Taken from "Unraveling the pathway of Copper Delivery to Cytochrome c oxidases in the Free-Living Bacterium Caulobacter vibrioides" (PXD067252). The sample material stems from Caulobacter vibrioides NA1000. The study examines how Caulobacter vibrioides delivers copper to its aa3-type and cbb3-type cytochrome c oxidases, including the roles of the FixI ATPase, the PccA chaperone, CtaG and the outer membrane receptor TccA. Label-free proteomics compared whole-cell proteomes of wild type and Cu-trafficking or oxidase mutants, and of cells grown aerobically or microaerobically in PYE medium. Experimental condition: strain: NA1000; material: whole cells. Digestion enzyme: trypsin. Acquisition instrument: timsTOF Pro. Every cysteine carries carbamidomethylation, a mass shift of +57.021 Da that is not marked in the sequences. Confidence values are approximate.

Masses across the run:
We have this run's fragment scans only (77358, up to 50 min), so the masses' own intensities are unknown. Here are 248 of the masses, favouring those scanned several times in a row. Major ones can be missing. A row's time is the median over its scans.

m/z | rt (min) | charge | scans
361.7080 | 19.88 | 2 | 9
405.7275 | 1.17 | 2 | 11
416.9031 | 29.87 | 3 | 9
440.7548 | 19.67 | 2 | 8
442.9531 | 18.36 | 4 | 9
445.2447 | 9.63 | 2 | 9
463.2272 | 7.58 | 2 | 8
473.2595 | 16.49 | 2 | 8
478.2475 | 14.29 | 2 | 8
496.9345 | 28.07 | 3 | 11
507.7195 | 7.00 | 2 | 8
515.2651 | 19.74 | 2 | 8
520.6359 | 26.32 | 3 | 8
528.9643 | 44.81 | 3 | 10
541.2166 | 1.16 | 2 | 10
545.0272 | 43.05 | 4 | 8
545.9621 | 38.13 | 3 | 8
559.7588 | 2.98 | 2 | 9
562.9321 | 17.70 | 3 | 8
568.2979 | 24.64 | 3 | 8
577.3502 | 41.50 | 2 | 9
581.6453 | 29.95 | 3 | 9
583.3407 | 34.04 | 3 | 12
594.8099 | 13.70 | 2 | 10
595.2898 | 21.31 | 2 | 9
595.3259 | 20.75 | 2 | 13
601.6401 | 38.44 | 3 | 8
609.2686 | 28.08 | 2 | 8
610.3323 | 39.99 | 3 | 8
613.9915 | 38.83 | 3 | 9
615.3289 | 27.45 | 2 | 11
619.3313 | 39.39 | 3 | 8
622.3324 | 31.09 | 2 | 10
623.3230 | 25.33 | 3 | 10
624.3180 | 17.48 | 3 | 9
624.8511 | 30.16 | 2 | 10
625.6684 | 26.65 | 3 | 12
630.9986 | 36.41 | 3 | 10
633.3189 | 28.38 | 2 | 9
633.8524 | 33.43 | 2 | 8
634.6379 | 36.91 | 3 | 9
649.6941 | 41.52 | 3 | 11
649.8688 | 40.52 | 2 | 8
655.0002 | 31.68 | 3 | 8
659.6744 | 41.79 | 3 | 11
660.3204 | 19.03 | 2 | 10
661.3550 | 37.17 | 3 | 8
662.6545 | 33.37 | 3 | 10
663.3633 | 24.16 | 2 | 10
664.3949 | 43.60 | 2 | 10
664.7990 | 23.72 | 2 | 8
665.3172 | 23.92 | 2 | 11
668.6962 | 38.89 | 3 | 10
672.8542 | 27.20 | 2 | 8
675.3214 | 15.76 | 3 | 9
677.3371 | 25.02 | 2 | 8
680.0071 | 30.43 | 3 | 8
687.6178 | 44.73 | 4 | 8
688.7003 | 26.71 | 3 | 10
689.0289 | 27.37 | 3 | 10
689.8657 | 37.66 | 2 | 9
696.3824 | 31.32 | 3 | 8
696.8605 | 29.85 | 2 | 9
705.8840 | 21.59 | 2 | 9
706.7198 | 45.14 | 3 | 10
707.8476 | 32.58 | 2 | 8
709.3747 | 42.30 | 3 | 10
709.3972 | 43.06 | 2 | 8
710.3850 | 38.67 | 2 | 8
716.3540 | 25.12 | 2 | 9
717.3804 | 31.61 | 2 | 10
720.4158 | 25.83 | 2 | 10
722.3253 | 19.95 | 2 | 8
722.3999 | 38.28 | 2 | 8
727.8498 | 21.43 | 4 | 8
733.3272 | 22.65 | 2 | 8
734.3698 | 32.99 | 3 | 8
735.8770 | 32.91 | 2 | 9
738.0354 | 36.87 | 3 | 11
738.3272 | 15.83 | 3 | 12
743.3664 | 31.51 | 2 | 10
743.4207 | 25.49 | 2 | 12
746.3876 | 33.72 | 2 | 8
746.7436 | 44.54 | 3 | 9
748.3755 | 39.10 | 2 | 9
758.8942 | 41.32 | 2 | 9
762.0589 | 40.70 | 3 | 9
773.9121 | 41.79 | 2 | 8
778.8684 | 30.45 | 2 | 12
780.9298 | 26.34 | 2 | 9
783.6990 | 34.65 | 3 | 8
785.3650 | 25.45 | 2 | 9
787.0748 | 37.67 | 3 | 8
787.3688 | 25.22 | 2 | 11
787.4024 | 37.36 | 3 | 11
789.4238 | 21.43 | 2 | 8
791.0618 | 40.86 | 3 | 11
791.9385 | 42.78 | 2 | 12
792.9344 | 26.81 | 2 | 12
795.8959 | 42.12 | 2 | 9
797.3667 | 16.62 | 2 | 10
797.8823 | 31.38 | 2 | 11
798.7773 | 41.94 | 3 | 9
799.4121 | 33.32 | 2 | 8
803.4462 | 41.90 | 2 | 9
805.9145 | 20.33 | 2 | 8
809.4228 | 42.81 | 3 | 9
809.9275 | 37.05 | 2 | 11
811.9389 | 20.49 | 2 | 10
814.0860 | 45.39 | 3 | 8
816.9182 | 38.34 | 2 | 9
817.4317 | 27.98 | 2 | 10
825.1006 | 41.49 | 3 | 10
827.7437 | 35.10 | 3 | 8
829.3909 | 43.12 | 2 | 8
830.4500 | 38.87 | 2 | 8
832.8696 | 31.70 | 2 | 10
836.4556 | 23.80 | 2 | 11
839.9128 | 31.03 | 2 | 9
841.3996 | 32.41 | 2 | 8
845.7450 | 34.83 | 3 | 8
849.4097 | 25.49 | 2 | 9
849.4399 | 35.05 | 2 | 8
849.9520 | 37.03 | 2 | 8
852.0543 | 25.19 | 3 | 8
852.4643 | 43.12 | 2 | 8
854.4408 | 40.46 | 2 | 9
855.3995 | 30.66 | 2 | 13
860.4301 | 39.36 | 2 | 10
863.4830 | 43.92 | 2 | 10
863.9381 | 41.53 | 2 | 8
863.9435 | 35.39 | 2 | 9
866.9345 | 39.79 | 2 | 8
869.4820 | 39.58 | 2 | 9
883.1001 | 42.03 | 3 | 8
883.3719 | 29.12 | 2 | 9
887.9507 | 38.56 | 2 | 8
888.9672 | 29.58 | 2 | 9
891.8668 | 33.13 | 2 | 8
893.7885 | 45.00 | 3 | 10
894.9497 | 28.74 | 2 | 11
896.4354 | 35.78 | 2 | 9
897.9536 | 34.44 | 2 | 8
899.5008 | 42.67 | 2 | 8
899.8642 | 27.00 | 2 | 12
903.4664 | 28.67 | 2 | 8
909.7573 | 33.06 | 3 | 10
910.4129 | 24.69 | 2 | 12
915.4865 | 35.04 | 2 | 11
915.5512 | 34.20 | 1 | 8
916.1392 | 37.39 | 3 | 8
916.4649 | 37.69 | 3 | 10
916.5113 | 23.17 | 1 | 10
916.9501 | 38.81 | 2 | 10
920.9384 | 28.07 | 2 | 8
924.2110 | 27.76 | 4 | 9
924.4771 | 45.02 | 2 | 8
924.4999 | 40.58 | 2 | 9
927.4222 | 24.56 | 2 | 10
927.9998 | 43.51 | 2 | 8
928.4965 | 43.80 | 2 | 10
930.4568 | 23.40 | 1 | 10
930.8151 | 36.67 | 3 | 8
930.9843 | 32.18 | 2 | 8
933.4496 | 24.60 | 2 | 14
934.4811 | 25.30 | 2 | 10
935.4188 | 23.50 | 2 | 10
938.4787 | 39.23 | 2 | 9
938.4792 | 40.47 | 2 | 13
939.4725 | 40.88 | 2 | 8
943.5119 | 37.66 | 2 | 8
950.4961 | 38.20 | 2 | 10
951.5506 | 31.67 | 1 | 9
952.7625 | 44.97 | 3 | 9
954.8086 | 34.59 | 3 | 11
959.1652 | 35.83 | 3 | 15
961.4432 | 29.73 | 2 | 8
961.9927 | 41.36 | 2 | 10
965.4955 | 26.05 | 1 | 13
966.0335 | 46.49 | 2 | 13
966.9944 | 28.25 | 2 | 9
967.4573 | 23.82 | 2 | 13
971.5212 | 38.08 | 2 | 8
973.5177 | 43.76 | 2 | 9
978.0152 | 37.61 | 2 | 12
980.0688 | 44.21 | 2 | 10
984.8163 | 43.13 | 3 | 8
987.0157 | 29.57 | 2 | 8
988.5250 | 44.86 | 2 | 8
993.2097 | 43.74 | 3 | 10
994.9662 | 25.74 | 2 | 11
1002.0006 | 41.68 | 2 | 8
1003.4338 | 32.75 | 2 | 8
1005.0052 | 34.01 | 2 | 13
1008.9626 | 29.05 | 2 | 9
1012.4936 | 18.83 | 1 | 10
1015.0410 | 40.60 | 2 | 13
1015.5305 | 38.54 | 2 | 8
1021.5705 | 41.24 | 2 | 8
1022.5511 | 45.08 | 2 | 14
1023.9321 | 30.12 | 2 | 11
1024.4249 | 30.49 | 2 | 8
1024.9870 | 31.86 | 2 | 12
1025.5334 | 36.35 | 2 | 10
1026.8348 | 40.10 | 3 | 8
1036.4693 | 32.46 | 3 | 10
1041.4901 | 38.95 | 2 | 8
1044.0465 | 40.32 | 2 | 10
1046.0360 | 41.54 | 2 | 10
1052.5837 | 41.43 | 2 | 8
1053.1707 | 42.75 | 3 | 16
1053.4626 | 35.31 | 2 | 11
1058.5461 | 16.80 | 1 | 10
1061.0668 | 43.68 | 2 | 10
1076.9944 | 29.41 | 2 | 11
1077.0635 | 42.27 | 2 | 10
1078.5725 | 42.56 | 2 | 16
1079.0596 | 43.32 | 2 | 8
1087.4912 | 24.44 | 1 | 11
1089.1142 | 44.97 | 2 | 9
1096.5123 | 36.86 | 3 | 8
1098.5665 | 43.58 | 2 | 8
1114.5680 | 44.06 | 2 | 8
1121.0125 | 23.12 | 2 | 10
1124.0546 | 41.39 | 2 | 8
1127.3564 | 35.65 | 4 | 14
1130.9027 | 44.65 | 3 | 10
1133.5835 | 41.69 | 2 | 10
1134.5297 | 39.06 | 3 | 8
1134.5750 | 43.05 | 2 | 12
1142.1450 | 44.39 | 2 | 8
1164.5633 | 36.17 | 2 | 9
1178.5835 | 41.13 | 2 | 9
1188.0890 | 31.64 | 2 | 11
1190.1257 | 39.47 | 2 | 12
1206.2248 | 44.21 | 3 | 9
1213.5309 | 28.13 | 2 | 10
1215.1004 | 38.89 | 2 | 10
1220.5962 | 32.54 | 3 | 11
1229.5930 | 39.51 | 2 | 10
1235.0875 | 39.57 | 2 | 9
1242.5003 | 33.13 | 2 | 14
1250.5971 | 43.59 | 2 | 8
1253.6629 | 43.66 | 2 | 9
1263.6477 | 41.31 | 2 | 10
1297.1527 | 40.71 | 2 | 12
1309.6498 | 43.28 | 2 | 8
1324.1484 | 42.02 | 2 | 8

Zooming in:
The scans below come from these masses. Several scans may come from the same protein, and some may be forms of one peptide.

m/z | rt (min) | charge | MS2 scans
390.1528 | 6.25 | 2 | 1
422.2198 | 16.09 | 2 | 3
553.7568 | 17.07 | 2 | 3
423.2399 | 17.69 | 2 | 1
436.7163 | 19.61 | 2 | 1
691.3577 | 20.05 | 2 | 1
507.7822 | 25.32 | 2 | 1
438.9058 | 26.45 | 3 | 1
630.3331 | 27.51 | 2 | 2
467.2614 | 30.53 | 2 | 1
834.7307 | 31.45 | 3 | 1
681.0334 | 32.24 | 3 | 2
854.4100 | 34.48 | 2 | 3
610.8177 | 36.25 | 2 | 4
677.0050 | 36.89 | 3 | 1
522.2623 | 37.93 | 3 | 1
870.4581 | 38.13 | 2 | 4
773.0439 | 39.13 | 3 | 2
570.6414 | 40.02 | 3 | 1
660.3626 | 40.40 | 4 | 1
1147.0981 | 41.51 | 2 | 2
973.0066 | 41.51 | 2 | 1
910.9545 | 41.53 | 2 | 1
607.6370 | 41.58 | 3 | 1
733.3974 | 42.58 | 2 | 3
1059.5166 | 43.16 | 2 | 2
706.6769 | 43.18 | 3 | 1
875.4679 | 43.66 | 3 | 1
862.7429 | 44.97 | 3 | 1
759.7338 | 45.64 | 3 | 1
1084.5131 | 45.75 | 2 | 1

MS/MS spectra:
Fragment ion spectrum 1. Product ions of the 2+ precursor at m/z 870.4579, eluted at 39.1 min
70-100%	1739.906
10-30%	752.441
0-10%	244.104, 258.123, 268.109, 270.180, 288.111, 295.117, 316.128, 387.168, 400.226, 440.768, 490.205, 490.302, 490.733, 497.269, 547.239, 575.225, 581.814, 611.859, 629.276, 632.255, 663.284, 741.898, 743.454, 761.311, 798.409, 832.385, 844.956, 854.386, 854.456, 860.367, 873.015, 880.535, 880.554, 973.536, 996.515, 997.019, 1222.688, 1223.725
Fragment ions: [(400.226, "y4"), (752.441, "y8"), (880.535, "y9"), (440.768, "y9^2"), (490.302, "y10^2"), (1222.688, "y12"), (611.859, "y12^2"), (741.898, "y14^2"), (258.123, "b2"), (387.168, "b3"), (575.225, "b5"), (761.311, "b6"), (860.367, "b7"), (1739.906, "parent")]
Candidate peptides:
1. AWEMGWVKPLAAGPAR (99%)
Protein: Glutamate synthase (NADPH) small chain GltD (gltD, A0A0H3CCY2)

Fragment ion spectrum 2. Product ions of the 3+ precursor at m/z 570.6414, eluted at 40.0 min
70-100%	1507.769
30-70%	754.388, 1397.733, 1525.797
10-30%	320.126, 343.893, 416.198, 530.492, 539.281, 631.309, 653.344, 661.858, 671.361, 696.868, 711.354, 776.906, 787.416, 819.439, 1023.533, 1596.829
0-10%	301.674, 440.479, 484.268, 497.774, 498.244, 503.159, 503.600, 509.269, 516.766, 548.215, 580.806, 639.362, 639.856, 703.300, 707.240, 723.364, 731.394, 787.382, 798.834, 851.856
Fragment ions: none
Candidate peptides: unassigned

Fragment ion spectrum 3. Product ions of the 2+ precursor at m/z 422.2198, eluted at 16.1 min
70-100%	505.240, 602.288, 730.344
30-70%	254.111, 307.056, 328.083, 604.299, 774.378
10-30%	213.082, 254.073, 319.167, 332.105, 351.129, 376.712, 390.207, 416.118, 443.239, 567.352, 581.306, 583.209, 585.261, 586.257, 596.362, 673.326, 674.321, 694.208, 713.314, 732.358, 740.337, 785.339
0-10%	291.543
Fragment ions: [(319.167, "y3"), (390.207, "y4"), (505.240, "y5"), (602.288, "y6"), (673.326, "y7"), (730.344, "y8"), (585.261, "y6-NH3"), (713.314, "y8-NH3")]
Candidate peptides:
1. LGAPDASGR (99%)
Protein: Glutamate synthase (NADPH) small chain GltD (gltD, A0A0H3CCY2)

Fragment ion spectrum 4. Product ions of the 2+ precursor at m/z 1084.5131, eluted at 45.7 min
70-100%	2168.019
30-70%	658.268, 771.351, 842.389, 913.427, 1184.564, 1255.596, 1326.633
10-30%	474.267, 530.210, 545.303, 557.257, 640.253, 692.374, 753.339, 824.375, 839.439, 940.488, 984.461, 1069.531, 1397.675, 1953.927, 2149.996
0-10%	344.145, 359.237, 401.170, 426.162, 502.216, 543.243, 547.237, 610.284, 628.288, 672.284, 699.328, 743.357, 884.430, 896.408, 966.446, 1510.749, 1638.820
Fragment ions: [(359.237, "y3"), (474.267, "y4"), (545.303, "y5"), (692.374, "y6"), (839.439, "y7"), (940.488, "y8"), (1069.531, "y9"), (1184.564, "y10"), (1255.596, "y11"), (1326.633, "y12"), (1397.675, "y13"), (1510.749, "y14"), (1638.820, "y15"), (884.430, "y16^2"), (1953.927, "y18"), (344.145, "b3"), (401.170, "b4"), (530.210, "b5"), (658.268, "b6"), (771.351, "b7"), (842.389, "b8"), (913.427, "b9"), (984.461, "b10"), (640.253, "b6-H2O"), (753.339, "b7-H2O"), (824.375, "b8-H2O"), (896.408, "b9-NH3"), (966.446, "b10-H2O"), (502.216, "a5"), (743.357, "a7"), (2168.019, "parent")]
Candidate peptides:
1. DVEGEQLAAADETFFADLAR (99%)
Protein: Transcription antitermination protein NusB (nusB, B8H535)

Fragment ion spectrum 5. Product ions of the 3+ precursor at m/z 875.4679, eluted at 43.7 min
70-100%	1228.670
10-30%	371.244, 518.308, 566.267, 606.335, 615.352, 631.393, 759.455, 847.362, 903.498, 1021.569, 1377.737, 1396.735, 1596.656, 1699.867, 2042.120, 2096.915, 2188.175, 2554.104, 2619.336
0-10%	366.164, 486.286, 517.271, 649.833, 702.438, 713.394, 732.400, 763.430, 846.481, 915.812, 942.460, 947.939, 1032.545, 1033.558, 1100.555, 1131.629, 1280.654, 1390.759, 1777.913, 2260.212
Fragment ions: [(371.244, "y3"), (518.308, "y4"), (631.393, "y5"), (702.438, "y6"), (759.455, "y7"), (846.481, "y8"), (903.498, "y9"), (1032.545, "y10"), (1131.629, "y11"), (1228.670, "y12"), (763.430, "y15^2"), (2188.175, "y21"), (366.164, "b3"), (1396.735, "b13"), (606.335, "y12-NH3^2"), (566.267, "b5-H2O"), (1033.558, "y10 iso1")]
Candidate peptides:
1. TTYAFPPHAIPTVPVEGSGALFPVR (99%)
Protein: Fumarylpyruvate hydrolase (CCNA_03682, A0A0H3CE09)

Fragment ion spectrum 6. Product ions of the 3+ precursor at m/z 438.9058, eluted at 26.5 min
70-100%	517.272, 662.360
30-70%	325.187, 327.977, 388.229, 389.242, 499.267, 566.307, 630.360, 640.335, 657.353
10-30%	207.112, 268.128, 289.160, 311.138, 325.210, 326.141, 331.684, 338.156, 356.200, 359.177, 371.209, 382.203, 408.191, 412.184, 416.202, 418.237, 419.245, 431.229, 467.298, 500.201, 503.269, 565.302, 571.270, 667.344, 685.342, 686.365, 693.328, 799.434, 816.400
Fragment ions: [(388.229, "y4"), (517.272, "y5"), (630.360, "y6"), (685.342, "b7"), (371.209, "y4-NH3"), (499.267, "y5-H2O"), (382.203, "b4-H2O"), (667.344, "b7-H2O"), (657.353, "a7")]
Candidate peptides:
1. GDKVVGEIEGVGR (90%)
Protein: Fumarylpyruvate hydrolase (CCNA_03682, A0A0H3CE09)

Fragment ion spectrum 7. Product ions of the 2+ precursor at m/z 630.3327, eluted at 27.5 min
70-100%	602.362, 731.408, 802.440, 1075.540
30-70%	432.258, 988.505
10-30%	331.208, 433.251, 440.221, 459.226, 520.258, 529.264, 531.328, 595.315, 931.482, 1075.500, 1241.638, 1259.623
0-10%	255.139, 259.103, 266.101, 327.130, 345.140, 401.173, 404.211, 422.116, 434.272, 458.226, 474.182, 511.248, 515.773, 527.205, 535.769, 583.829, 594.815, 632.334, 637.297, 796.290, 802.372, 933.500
Fragment ions: [(331.208, "y3"), (432.258, "y4"), (531.328, "y5"), (602.362, "y6"), (731.408, "y7"), (802.440, "y8"), (931.482, "y9"), (988.505, "y10"), (1075.540, "y11"), (594.815, "y12^2"), (458.226, "b5"), (529.264, "b6"), (440.221, "b5-H2O"), (511.248, "b6-H2O"), (345.140, "int(SGEA)")]
Candidate peptides:
1. ALSGEAEAVTGVR (99%)
Protein: Glutamate synthase (NADPH) small chain GltD (gltD, A0A0H3CCY2)

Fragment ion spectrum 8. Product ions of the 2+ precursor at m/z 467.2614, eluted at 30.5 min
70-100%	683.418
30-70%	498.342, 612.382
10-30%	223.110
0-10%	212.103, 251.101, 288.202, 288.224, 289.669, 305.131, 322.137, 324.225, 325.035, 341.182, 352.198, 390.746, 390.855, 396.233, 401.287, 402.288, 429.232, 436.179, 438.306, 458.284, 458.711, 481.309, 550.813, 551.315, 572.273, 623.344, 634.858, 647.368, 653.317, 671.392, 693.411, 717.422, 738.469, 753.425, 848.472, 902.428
Fragment ions: [(288.202, "y2"), (401.287, "y3"), (498.342, "y4"), (612.382, "y5"), (683.418, "y6"), (251.101, "b2"), (322.137, "b3"), (436.179, "b4"), (481.309, "y4-NH3"), (223.110, "a2"), (212.103, "int(NP)"), (324.225, "int(PLL)")]
Candidate peptides:
1. SYANPLLR (99%)
Protein: DUF4199 domain-containing protein (CCNA_01133, A0A0H3C5P5)

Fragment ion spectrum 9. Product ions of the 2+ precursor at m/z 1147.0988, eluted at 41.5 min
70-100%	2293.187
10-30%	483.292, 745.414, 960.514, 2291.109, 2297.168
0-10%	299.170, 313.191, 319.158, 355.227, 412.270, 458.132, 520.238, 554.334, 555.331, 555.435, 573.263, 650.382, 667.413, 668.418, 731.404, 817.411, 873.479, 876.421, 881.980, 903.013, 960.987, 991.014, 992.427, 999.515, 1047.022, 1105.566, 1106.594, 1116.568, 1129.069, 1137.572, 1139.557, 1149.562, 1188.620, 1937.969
Fragment ions: [(745.414, "y7"), (873.479, "y9"), (960.514, "y10"), (1188.620, "y12"), (483.292, "b5"), (554.334, "b6"), (667.413, "b7"), (1105.566, "b10"), (960.987, "y18-H2O^2"), (650.382, "b7-NH3"), (2293.187, "parent"), (299.170, "int(AVQ)")]
Candidate peptides:
1. LAAVQALYQM[Oxidation]EVSGAGVDSVIR (90%)
Protein: Transcription antitermination protein NusB (nusB, B8H535)

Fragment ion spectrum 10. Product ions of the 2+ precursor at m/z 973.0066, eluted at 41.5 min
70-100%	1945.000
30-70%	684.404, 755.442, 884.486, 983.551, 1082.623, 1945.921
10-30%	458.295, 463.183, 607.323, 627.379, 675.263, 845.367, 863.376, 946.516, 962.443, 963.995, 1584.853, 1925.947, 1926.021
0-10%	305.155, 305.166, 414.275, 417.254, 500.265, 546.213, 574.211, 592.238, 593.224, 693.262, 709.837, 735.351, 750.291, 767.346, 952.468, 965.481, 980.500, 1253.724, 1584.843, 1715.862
Fragment ions: [(627.379, "y5"), (684.404, "y6"), (755.442, "y7"), (884.486, "y8"), (983.551, "y9"), (1082.623, "y10"), (463.183, "b4"), (693.262, "b6"), (750.291, "b7"), (863.376, "b8"), (962.443, "b9"), (574.211, "b5-H2O"), (675.263, "b6-H2O"), (845.367, "b8-H2O"), (963.995, "parent-H2O^2"), (1945.000, "parent")]
Candidate peptides:
1. EFGEETGLVVEAGPLIER (90%)
Protein: MutT/nudix family hydrolase (CCNA_01184, A0A0H3C7B5)

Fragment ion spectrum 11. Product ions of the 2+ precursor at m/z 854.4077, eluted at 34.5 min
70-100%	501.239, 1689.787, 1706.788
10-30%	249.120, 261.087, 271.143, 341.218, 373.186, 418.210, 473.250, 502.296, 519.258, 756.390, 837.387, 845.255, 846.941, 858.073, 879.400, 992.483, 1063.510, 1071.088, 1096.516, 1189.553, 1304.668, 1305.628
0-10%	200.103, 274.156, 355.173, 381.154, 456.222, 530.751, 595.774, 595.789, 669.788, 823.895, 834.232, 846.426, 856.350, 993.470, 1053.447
Fragment ions: [(502.296, "y4"), (846.426, "y7"), (1189.553, "y10"), (200.103, "b2"), (271.143, "b3"), (418.210, "b4"), (519.258, "b5"), (501.239, "b5-H2O")]
Candidate peptides:
1. QAAFTPDMNTEVEVR (90%)
Protein: Ligand-binding SRPBCC domain protein (CCNA_03880, A0A0H3IA75)

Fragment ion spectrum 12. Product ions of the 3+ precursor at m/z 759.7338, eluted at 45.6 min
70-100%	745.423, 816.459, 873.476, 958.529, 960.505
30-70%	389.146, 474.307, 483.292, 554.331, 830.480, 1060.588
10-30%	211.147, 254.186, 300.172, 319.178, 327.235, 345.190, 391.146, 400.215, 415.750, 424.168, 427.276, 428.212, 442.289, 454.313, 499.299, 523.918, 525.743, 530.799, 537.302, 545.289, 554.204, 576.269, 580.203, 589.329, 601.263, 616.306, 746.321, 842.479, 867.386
Relative to scan 9, this peptide measures about 16.00 Da lighter. Shared peaks include that scan's b5, b6, y7, y9 and y10.
Fragment ions: [(474.307, "y4"), (589.329, "y5"), (745.423, "y7"), (816.459, "y8"), (873.476, "y9"), (960.505, "y10"), (483.292, "b5"), (554.331, "b6"), (830.480, "b8"), (958.529, "b9"), (400.215, "y8-NH3^2"), (537.302, "b6-NH3"), (389.146, "int(QME)")]
Candidate peptides:
1. LAAVQALYQMEVSGAGVDSVIR (90%)
Protein: Transcription antitermination protein NusB (nusB, B8H535)

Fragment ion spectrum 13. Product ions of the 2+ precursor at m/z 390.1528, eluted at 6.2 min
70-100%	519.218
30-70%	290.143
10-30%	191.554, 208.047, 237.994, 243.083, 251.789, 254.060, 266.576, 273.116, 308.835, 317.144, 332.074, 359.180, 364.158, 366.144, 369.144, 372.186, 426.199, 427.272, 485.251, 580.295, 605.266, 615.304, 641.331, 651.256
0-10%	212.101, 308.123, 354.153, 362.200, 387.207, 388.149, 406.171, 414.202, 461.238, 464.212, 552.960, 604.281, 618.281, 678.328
Fragment ions: [(290.143, "y2"), (519.218, "y5"), (273.116, "y2-NH3"), (388.149, "y3-NH3"), (243.083, "b2-H2O")]
Candidate peptides:
1. EMGGDDR (85%)
2. none of these (15%)
Protein: Fumarylpyruvate hydrolase (CCNA_03682, A0A0H3CE09)

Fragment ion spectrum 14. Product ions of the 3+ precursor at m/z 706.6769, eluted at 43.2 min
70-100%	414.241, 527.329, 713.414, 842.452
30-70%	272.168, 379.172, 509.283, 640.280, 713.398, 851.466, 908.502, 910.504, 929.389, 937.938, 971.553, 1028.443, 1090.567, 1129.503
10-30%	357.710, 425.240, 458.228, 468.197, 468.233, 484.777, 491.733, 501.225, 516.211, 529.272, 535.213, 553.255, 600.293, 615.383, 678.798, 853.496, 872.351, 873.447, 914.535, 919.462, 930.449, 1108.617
Fragment ions: [(272.168, "y2"), (414.241, "y4"), (527.329, "y5"), (713.414, "y6"), (842.452, "y7"), (1090.567, "y9"), (872.351, "b8"), (929.389, "b9"), (1028.443, "b10"), (1129.503, "b11")]
Candidate peptides:
1. EVANAEEEGVTFEWLAAPR (99%)
Protein: Glutamate synthase (NADPH) small chain GltD (gltD, A0A0H3CCY2)

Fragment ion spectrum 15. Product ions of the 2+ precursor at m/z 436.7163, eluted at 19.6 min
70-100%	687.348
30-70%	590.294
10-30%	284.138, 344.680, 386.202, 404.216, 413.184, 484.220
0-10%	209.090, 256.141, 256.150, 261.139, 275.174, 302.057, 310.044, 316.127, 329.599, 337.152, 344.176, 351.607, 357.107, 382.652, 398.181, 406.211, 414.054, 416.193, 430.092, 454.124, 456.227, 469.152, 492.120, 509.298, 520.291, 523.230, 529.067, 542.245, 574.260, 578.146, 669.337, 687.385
Fragment ions: [(275.174, "y3"), (404.216, "y4"), (590.294, "y5"), (687.348, "y6"), (344.176, "y6^2"), (386.202, "y4-H2O"), (669.337, "y6-H2O"), (284.138, "int(PW)"), (413.184, "int(PWE)"), (484.220, "int(PWEA)")]
Candidate peptides:
1. GQPWEAGK (99%)
Protein: Fumarylpyruvate hydrolase (CCNA_03682, A0A0H3CE09)

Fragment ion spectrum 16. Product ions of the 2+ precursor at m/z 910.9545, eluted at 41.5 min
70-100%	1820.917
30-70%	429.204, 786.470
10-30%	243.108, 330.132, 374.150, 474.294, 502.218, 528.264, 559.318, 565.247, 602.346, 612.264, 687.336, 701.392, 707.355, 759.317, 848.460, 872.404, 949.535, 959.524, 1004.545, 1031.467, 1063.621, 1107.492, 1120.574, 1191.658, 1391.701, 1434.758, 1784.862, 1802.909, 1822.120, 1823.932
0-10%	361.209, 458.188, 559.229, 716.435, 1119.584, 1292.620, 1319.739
Fragment ions: [(559.318, "y5"), (701.392, "y7"), (848.460, "y8"), (1004.545, "y10"), (1119.584, "y11"), (243.108, "b2"), (374.150, "b3")]
Candidate peptides:
1. NQMTNLDGVFAAGDIVR (90%)
Protein: Glutamate synthase (NADPH) small chain GltD (gltD, A0A0H3CCY2)
Probable co-eluting peptide: VTDADGAELYALQIVDK (2+, m/z 910.96): y3 361.209, y4 474.294, y5 602.346, b8 759.317, y7 786.470, y8 949.535, y10 1191.658

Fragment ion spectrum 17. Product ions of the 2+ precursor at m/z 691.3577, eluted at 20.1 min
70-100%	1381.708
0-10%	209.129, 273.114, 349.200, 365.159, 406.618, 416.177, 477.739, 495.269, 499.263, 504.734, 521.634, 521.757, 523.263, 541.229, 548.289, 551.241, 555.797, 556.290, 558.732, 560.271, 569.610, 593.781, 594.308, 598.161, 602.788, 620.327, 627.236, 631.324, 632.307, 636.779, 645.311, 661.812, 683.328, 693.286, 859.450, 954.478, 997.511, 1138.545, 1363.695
Fragment ions: [(859.450, "y9"), (523.263, "b5"), (594.308, "b6"), (1138.545, "b12"), (495.269, "a5"), (1381.708, "parent")]
Candidate peptides:
1. SGQLHAEGASSLPK (60%)
2. none of these (40%)
Protein: Uncharacterized protein (CCNA_02533, A0A0H3CCD0), if the peptide is right

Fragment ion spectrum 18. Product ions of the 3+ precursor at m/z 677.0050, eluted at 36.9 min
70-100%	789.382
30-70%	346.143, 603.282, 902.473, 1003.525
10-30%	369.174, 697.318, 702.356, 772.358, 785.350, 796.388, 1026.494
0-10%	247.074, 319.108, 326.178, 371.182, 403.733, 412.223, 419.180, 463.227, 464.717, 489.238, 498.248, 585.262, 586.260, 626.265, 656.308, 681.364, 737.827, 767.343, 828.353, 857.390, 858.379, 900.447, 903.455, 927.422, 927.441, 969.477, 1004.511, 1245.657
Fragment ions: [(489.238, "y4"), (603.282, "y5"), (702.356, "y6"), (789.382, "y7"), (902.473, "y8"), (1003.525, "y9"), (346.143, "b3"), (585.262, "b6"), (656.308, "b7"), (785.350, "b8"), (927.422, "b10"), (1026.494, "b11"), (586.260, "y5-NH3"), (772.358, "y7-NH3"), (767.343, "b8-H2O"), (247.074, "int(MD)"), (369.174, "int(PAAE)")]
Candidate peptides:
1. VMDAPAAEAAVTLSVNGQER (99%)
Protein: Fumarylpyruvate hydrolase (CCNA_03682, A0A0H3CE09)

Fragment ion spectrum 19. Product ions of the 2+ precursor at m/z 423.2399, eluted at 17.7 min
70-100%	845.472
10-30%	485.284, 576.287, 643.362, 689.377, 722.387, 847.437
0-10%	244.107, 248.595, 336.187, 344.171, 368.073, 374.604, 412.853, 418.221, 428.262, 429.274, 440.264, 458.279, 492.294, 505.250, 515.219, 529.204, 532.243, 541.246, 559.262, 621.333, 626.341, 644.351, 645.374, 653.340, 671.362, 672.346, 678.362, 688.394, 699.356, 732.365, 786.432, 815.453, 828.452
Fragment ions: [(418.221, "y3"), (505.250, "y4"), (576.287, "y5"), (689.377, "y6"), (428.262, "b4"), (485.284, "b5"), (671.362, "b6"), (336.187, "b6^2"), (344.171, "y2-NH3"), (559.262, "y5-NH3"), (672.346, "y6-NH3"), (653.340, "b6-H2O"), (845.472, "parent")]
Candidate peptides:
1. RLASGWR (99%)
Protein: Transcription antitermination protein NusB (nusB, B8H535)

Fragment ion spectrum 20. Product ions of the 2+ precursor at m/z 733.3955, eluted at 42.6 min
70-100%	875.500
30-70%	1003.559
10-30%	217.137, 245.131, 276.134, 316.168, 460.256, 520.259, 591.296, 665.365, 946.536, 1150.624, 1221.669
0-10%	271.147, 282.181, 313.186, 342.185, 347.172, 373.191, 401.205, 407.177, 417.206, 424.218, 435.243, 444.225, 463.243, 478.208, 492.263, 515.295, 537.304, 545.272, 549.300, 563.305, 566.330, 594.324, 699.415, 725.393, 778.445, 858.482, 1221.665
Fragment ions: [(424.218, "y3"), (537.304, "y4"), (594.324, "y5"), (665.365, "y6"), (778.445, "y7"), (875.500, "y8"), (946.536, "y9"), (1003.559, "y10"), (1150.624, "y11"), (1221.665, "y12"), (245.131, "b2"), (316.168, "b3"), (463.243, "b4"), (520.259, "b5"), (591.296, "b6"), (217.137, "a2"), (435.243, "a4"), (492.263, "a5"), (563.305, "a6"), (276.134, "int(AFG)"), (282.181, "int(API)"), (347.172, "int(AFGA)"), (566.330, "int(PIAGLN)")]
Candidate peptides:
1. MLAFGAPIAGLNYK (99%)
Protein: MutT/nudix family hydrolase (CCNA_01184, A0A0H3C7B5)

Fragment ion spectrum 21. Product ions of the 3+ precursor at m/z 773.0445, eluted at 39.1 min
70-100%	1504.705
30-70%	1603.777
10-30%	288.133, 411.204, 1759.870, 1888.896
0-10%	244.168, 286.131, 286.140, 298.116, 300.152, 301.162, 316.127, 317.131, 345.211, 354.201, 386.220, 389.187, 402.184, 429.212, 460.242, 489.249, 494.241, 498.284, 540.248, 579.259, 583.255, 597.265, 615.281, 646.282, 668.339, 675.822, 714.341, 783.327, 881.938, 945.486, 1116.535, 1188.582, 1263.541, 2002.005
Fragment ions: [(244.168, "y2"), (345.211, "y3"), (460.242, "y4"), (1116.535, "y10"), (675.822, "y12^2"), (1504.705, "y14"), (1603.777, "y15"), (1759.870, "y17"), (1888.896, "y18"), (2002.005, "y19"), (316.127, "b2"), (429.212, "b3"), (615.281, "b5"), (714.341, "b6"), (298.116, "b2-H2O"), (411.204, "b3-H2O"), (540.248, "b4-H2O"), (597.265, "b5-H2O"), (288.133, "a2"), (286.140, "int(EGV)")]
Candidate peptides:
1. EWLEGVVPGYAGAEHYVDTPK (99%)
Protein: ThiJ/PfpI family (CCNA_02264, A0A0H3C9E3)

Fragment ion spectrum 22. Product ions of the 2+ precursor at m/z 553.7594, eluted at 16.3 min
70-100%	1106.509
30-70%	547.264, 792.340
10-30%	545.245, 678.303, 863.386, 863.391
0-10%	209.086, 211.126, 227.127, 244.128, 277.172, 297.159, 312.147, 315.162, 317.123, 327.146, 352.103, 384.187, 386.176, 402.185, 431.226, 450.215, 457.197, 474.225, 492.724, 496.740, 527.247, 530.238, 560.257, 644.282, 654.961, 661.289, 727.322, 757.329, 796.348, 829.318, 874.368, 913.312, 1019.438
Fragment ions: [(450.215, "y4"), (547.264, "y5"), (678.303, "y6"), (792.340, "y7"), (863.386, "y8"), (244.128, "b2"), (315.162, "b3"), (560.257, "b5"), (530.238, "y5-NH3"), (661.289, "y6-NH3"), (297.159, "b3-H2O"), (545.245, "parent-NH3^2"), (1106.509, "parent")]
Candidate peptides:
1. DKANMPGSMR (99%)
Protein: Glutamate synthase (NADPH) small chain GltD (gltD, A0A0H3CCY2)

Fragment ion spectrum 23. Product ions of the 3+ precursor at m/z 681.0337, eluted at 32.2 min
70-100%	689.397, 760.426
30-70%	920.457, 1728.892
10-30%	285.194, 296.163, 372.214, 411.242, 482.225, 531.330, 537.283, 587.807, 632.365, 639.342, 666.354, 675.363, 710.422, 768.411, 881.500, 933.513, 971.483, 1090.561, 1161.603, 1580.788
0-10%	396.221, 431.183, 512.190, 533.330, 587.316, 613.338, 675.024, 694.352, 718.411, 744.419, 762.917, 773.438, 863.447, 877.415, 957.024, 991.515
Fragment ions: [(531.330, "y5"), (632.365, "y6"), (689.397, "y7"), (760.426, "y8"), (920.457, "y9"), (1090.561, "y11"), (1161.603, "y12"), (1728.892, "y18"), (957.024, "y20^2"), (537.283, "y11-NH3^2"), (762.917, "y16-H2O^2"), (296.163, "b3-NH3"), (482.225, "b5-NH3"), (666.354, "b7-H2O"), (863.447, "b9-NH3"), (933.513, "b10-H2O"), (991.515, "b11-NH3"), (285.194, "a3"), (675.024, "parent-H2O^3"), (675.363, "parent-NH3^3")]
Candidate peptides:
1. QALADGKPVAGICAGTTALAR (90%)
Protein: ThiJ/PfpI family (CCNA_02264, A0A0H3C9E3)

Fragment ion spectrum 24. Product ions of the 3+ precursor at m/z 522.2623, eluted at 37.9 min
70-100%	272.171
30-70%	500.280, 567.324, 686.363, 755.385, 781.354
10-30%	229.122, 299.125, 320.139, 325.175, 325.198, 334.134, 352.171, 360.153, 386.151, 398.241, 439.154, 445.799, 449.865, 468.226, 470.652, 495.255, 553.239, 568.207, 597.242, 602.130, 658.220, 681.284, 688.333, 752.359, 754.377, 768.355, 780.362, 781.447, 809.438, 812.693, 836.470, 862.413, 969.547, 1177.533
Fragment ions: [(272.171, "y2"), (500.280, "y4"), (686.363, "y5"), (969.547, "y8"), (229.122, "b2"), (334.134, "b6^2"), (780.362, "b7"), (752.359, "a7"), (439.154, "int(DDHA)")]
Candidate peptides:
1. VEDDHALVWLDPR (99%)
Protein: MutT/nudix family hydrolase (CCNA_01184, A0A0H3C7B5)

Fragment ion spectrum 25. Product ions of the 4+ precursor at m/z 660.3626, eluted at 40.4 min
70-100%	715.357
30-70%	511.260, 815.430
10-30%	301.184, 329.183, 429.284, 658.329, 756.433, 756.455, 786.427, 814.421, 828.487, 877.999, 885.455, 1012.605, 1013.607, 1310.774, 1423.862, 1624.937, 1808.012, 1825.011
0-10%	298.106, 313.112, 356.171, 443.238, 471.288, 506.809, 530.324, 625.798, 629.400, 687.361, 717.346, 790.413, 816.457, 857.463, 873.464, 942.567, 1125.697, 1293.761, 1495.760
Fragment ions: [(301.184, "y3"), (429.284, "y4"), (530.324, "y5"), (629.400, "y6"), (828.487, "y8"), (471.288, "y9^2"), (1012.605, "y10"), (506.809, "y10^2"), (1125.697, "y11"), (1310.774, "y13"), (1423.862, "y14"), (1624.937, "y16"), (1825.011, "y18"), (511.260, "b5"), (658.329, "b6"), (715.357, "b7"), (814.421, "b8"), (885.455, "b9"), (443.238, "b9^2"), (1293.761, "y13-NH3"), (1808.012, "y18-NH3"), (786.427, "a8"), (857.463, "a9"), (329.183, "int(QVT)"), (1013.607, "y10 iso1")]
Candidate peptides:
1. DRPAAFGVAENSLGQIALAQVTKPGK (99%)
Protein: MutT/nudix family hydrolase (CCNA_01184, A0A0H3C7B5)

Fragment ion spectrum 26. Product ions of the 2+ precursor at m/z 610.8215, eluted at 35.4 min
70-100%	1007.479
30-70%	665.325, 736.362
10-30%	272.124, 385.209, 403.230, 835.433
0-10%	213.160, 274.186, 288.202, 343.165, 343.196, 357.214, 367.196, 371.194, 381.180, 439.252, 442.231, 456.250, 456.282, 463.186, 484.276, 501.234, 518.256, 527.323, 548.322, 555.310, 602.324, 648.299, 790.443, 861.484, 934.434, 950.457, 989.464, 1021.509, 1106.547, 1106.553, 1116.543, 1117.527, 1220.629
Fragment ions: none
Candidate peptides: no confident match

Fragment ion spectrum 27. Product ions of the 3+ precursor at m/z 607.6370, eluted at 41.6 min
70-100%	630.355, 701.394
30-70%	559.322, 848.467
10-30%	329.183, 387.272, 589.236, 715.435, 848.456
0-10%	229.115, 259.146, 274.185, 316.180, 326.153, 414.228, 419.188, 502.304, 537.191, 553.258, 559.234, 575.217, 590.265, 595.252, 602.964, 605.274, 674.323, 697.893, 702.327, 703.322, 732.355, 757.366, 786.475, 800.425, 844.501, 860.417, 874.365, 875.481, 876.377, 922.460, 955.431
Same neutral mass as scan 16, in a different charge state and at about the same time. Shared peaks include scan 16's y5, y7 and y8.
Fragment ions: [(274.185, "y2"), (387.272, "y3"), (502.304, "y4"), (559.322, "y5"), (630.355, "y6"), (701.394, "y7"), (848.467, "y8"), (589.236, "b5"), (702.327, "b6"), (874.365, "b8"), (955.431, "b9-H2O"), (329.183, "int(TNL)")]
Candidate peptides:
1. NQMTNLDGVFAAGDIVR (99%)
Protein: Glutamate synthase (NADPH) small chain GltD (gltD, A0A0H3CCY2)

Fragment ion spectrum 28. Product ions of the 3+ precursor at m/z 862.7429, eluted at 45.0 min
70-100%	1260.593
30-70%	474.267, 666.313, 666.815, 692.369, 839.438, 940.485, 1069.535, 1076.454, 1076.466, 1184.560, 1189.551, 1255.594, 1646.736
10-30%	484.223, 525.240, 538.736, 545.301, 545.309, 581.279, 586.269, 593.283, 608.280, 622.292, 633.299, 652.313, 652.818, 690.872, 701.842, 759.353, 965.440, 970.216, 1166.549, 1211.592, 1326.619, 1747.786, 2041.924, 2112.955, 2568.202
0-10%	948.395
Compared with scan 4, this peptide measures about 418.20 Da heavier. The peaks in common include scan 4's y5, y6, y7, y8, y9, y10, y11 and y12. Moved by the same mass: that scan's b5 to 948.395 (b8 here), b6 to 1076.466 (b9 here), b7 to 1189.551 (b10 here), b8 to 1260.593 (b11 here).
Fragment ions: [(474.267, "y4"), (545.301, "y5"), (692.369, "y6"), (839.438, "y7"), (940.485, "y8"), (1069.535, "y9"), (1184.560, "y10"), (1255.594, "y11"), (1326.619, "y12"), (633.299, "b5"), (948.395, "b8"), (1076.466, "b9"), (538.736, "b9^2"), (1189.551, "b10"), (1260.593, "b11"), (666.313, "b12^2"), (701.842, "b13^2"), (759.353, "b14^2"), (1646.736, "b15"), (1747.786, "b16"), (2041.924, "b18"), (2112.955, "b19"), (1166.549, "y10-H2O"), (586.269, "b10-H2O^2"), (622.292, "b11-NH3^2"), (666.815, "b12^2 iso1")]
Candidate peptides:
1. FDRDVEGEQLAAADETFFADLAR (99%)
Protein: Transcription antitermination protein NusB (nusB, B8H535)

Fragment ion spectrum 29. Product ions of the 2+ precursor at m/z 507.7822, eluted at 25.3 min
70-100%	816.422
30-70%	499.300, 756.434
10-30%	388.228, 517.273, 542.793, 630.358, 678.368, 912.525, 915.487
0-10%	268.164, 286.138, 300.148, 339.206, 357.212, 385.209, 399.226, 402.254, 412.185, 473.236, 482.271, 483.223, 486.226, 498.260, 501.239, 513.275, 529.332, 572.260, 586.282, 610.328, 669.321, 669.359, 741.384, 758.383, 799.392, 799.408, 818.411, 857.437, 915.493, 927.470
Against scan 6, the neutral mass is about 300.15 Da lighter. The peaks in common include scan 6's y4, y5 and y6.
Fragment ions: [(388.228, "y4"), (517.273, "y5"), (630.358, "y6"), (816.422, "y8"), (915.487, "y9"), (385.209, "b4"), (741.384, "y7-H2O"), (799.392, "y8-NH3"), (357.212, "a4"), (286.138, "int(VGE)"), (399.226, "int(VGEI)")]
Candidate peptides:
1. VVGEIEGVGR (99%)
Protein: Fumarylpyruvate hydrolase (CCNA_03682, A0A0H3CE09)

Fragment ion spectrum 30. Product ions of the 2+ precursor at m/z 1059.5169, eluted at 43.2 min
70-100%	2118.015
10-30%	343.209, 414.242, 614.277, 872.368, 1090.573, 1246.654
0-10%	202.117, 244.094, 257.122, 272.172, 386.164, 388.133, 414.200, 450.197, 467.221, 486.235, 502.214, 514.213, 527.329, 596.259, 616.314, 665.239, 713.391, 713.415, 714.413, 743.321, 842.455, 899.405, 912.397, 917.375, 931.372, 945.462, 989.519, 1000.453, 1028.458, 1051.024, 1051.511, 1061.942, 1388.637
Same neutral mass as scan 14, at another charge and at about the same time. Recurring here: that scan's b8, b10, y2, y4, y5, y6, y7 and y9.
Fragment ions: [(272.172, "y2"), (343.209, "y3"), (414.242, "y4"), (527.329, "y5"), (713.415, "y6"), (842.455, "y7"), (989.519, "y8"), (1090.573, "y9"), (1246.654, "y11"), (945.462, "y17^2"), (414.200, "b4"), (614.277, "b6"), (743.321, "b7"), (872.368, "b8"), (1028.458, "b10"), (467.221, "b5-H2O"), (596.259, "b6-H2O"), (1000.453, "a10"), (2118.015, "parent"), (388.133, "int(EEE)")]
Candidate peptides:
1. EVANAEEEGVTFEWLAAPR (99%)
Protein: Glutamate synthase (NADPH) small chain GltD (gltD, A0A0H3CCY2)

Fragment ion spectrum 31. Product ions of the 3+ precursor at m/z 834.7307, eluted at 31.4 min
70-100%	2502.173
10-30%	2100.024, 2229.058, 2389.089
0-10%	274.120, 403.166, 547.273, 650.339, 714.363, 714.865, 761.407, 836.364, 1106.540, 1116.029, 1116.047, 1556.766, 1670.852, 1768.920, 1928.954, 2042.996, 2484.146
Fragment ions: [(547.273, "y5"), (761.407, "y7"), (650.339, "y13^2"), (714.363, "y14^2"), (1556.766, "y15"), (1768.920, "y17"), (1928.954, "y18"), (2042.996, "y19"), (2100.024, "y20"), (2229.058, "y21"), (2389.089, "y22"), (274.120, "b2"), (403.166, "b3"), (1106.540, "y21-NH3^2"), (2502.173, "parent"), (714.865, "y14^2 iso1")]
Candidate peptides:
1. LCEGNCVIEQSGHGTVTIGSVER (99%)
Protein: Glutamate synthase (NADPH) small chain GltD (gltD, A0A0H3CCY2)

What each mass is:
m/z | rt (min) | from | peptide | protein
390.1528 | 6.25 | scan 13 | EMGGDDR | Fumarylpyruvate hydrolase (A0A0H3CE09)
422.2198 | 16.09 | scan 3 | LGAPDASGR | gltD
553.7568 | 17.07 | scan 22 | DKANMPGSMR | gltD
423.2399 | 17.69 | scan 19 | RLASGWR | nusB
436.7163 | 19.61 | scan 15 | GQPWEAGK | Fumarylpyruvate hydrolase (A0A0H3CE09)
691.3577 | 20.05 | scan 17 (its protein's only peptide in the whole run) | SGQLHAEGASSLPK (uncertain) | Uncharacterized protein (A0A0H3CCD0), if the peptide is right (rests on one peptide)
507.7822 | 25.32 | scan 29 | VVGEIEGVGR | Fumarylpyruvate hydrolase (A0A0H3CE09)
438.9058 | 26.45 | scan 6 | GDKVVGEIEGVGR | Fumarylpyruvate hydrolase (A0A0H3CE09)
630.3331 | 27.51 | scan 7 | ALSGEAEAVTGVR | gltD
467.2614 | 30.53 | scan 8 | SYANPLLR | DUF4199 domain-containing protein (A0A0H3C5P5)
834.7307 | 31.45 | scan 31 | LCEGNCVIEQSGHGTVTIGSVER | gltD
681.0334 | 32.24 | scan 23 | QALADGKPVAGICAGTTALAR | ThiJ/PfpI family (A0A0H3C9E3)
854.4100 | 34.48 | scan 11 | QAAFTPDMNTEVEVR | Ligand-binding SRPBCC domain protein (A0A0H3IA75)
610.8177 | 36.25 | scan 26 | unknown | -
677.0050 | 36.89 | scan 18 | VMDAPAAEAAVTLSVNGQER | Fumarylpyruvate hydrolase (A0A0H3CE09)
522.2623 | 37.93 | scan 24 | VEDDHALVWLDPR | MutT/nudix family hydrolase (A0A0H3C7B5)
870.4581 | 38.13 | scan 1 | AWEMGWVKPLAAGPAR | gltD
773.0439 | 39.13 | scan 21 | EWLEGVVPGYAGAEHYVDTPK | ThiJ/PfpI family (A0A0H3C9E3)
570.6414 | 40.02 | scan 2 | unknown | -
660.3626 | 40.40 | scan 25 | DRPAAFGVAENSLGQIALAQVTKPGK | MutT/nudix family hydrolase (A0A0H3C7B5)
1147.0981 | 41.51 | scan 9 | LAAVQALYQM[Oxidation]EVSGAGVDSVIR | nusB
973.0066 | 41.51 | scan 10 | EFGEETGLVVEAGPLIER | MutT/nudix family hydrolase (A0A0H3C7B5)
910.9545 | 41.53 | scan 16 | NQMTNLDGVFAAGDIVR | gltD
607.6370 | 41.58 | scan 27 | NQMTNLDGVFAAGDIVR | gltD
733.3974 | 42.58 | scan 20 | MLAFGAPIAGLNYK | MutT/nudix family hydrolase (A0A0H3C7B5)
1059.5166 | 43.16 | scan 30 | EVANAEEEGVTFEWLAAPR | gltD
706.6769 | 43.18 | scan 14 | EVANAEEEGVTFEWLAAPR | gltD
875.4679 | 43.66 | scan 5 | TTYAFPPHAIPTVPVEGSGALFPVR | Fumarylpyruvate hydrolase (A0A0H3CE09)
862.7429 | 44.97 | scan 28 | FDRDVEGEQLAAADETFFADLAR | nusB
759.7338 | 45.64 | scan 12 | LAAVQALYQMEVSGAGVDSVIR | nusB
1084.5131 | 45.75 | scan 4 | DVEGEQLAAADETFFADLAR | nusB

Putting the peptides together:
- Scans 1, 3, 7, 14, 16, 22, 27, 30 and 31: 7 peptides of Glutamate synthase (NADPH) small chain GltD (gltD, A0A0H3CCY2). These scans cover residues 103-125, 131-146, 323-364, 370-378 and 430-446 of its 481 residues.
- Scans 4, 9, 12, 19 and 28: 4 peptides of Transcription antitermination protein NusB (nusB, B8H535). These scans cover residues 14-35, 42-64 and 80-86 of its 149 residues.
- Scans 5, 6, 13, 15, 18 and 29: 6 peptides of Fumarylpyruvate hydrolase (CCNA_03682, A0A0H3CE09). These scans cover residues 2-26, 41-47, 124-131, 144-163 and 208-220 of its 226 residues.
- Scans 10, 20, 24 and 25: 4 peptides of MutT/nudix family hydrolase (CCNA_01184, A0A0H3C7B5). These scans cover residues 1-40, 64-81 and 114-126 of its 148 residues.
- Scans 21 and 23: 2 peptides of ThiJ/PfpI family (CCNA_02264, A0A0H3C9E3). These scans cover residues 89-109 and 124-144 of its 191 residues.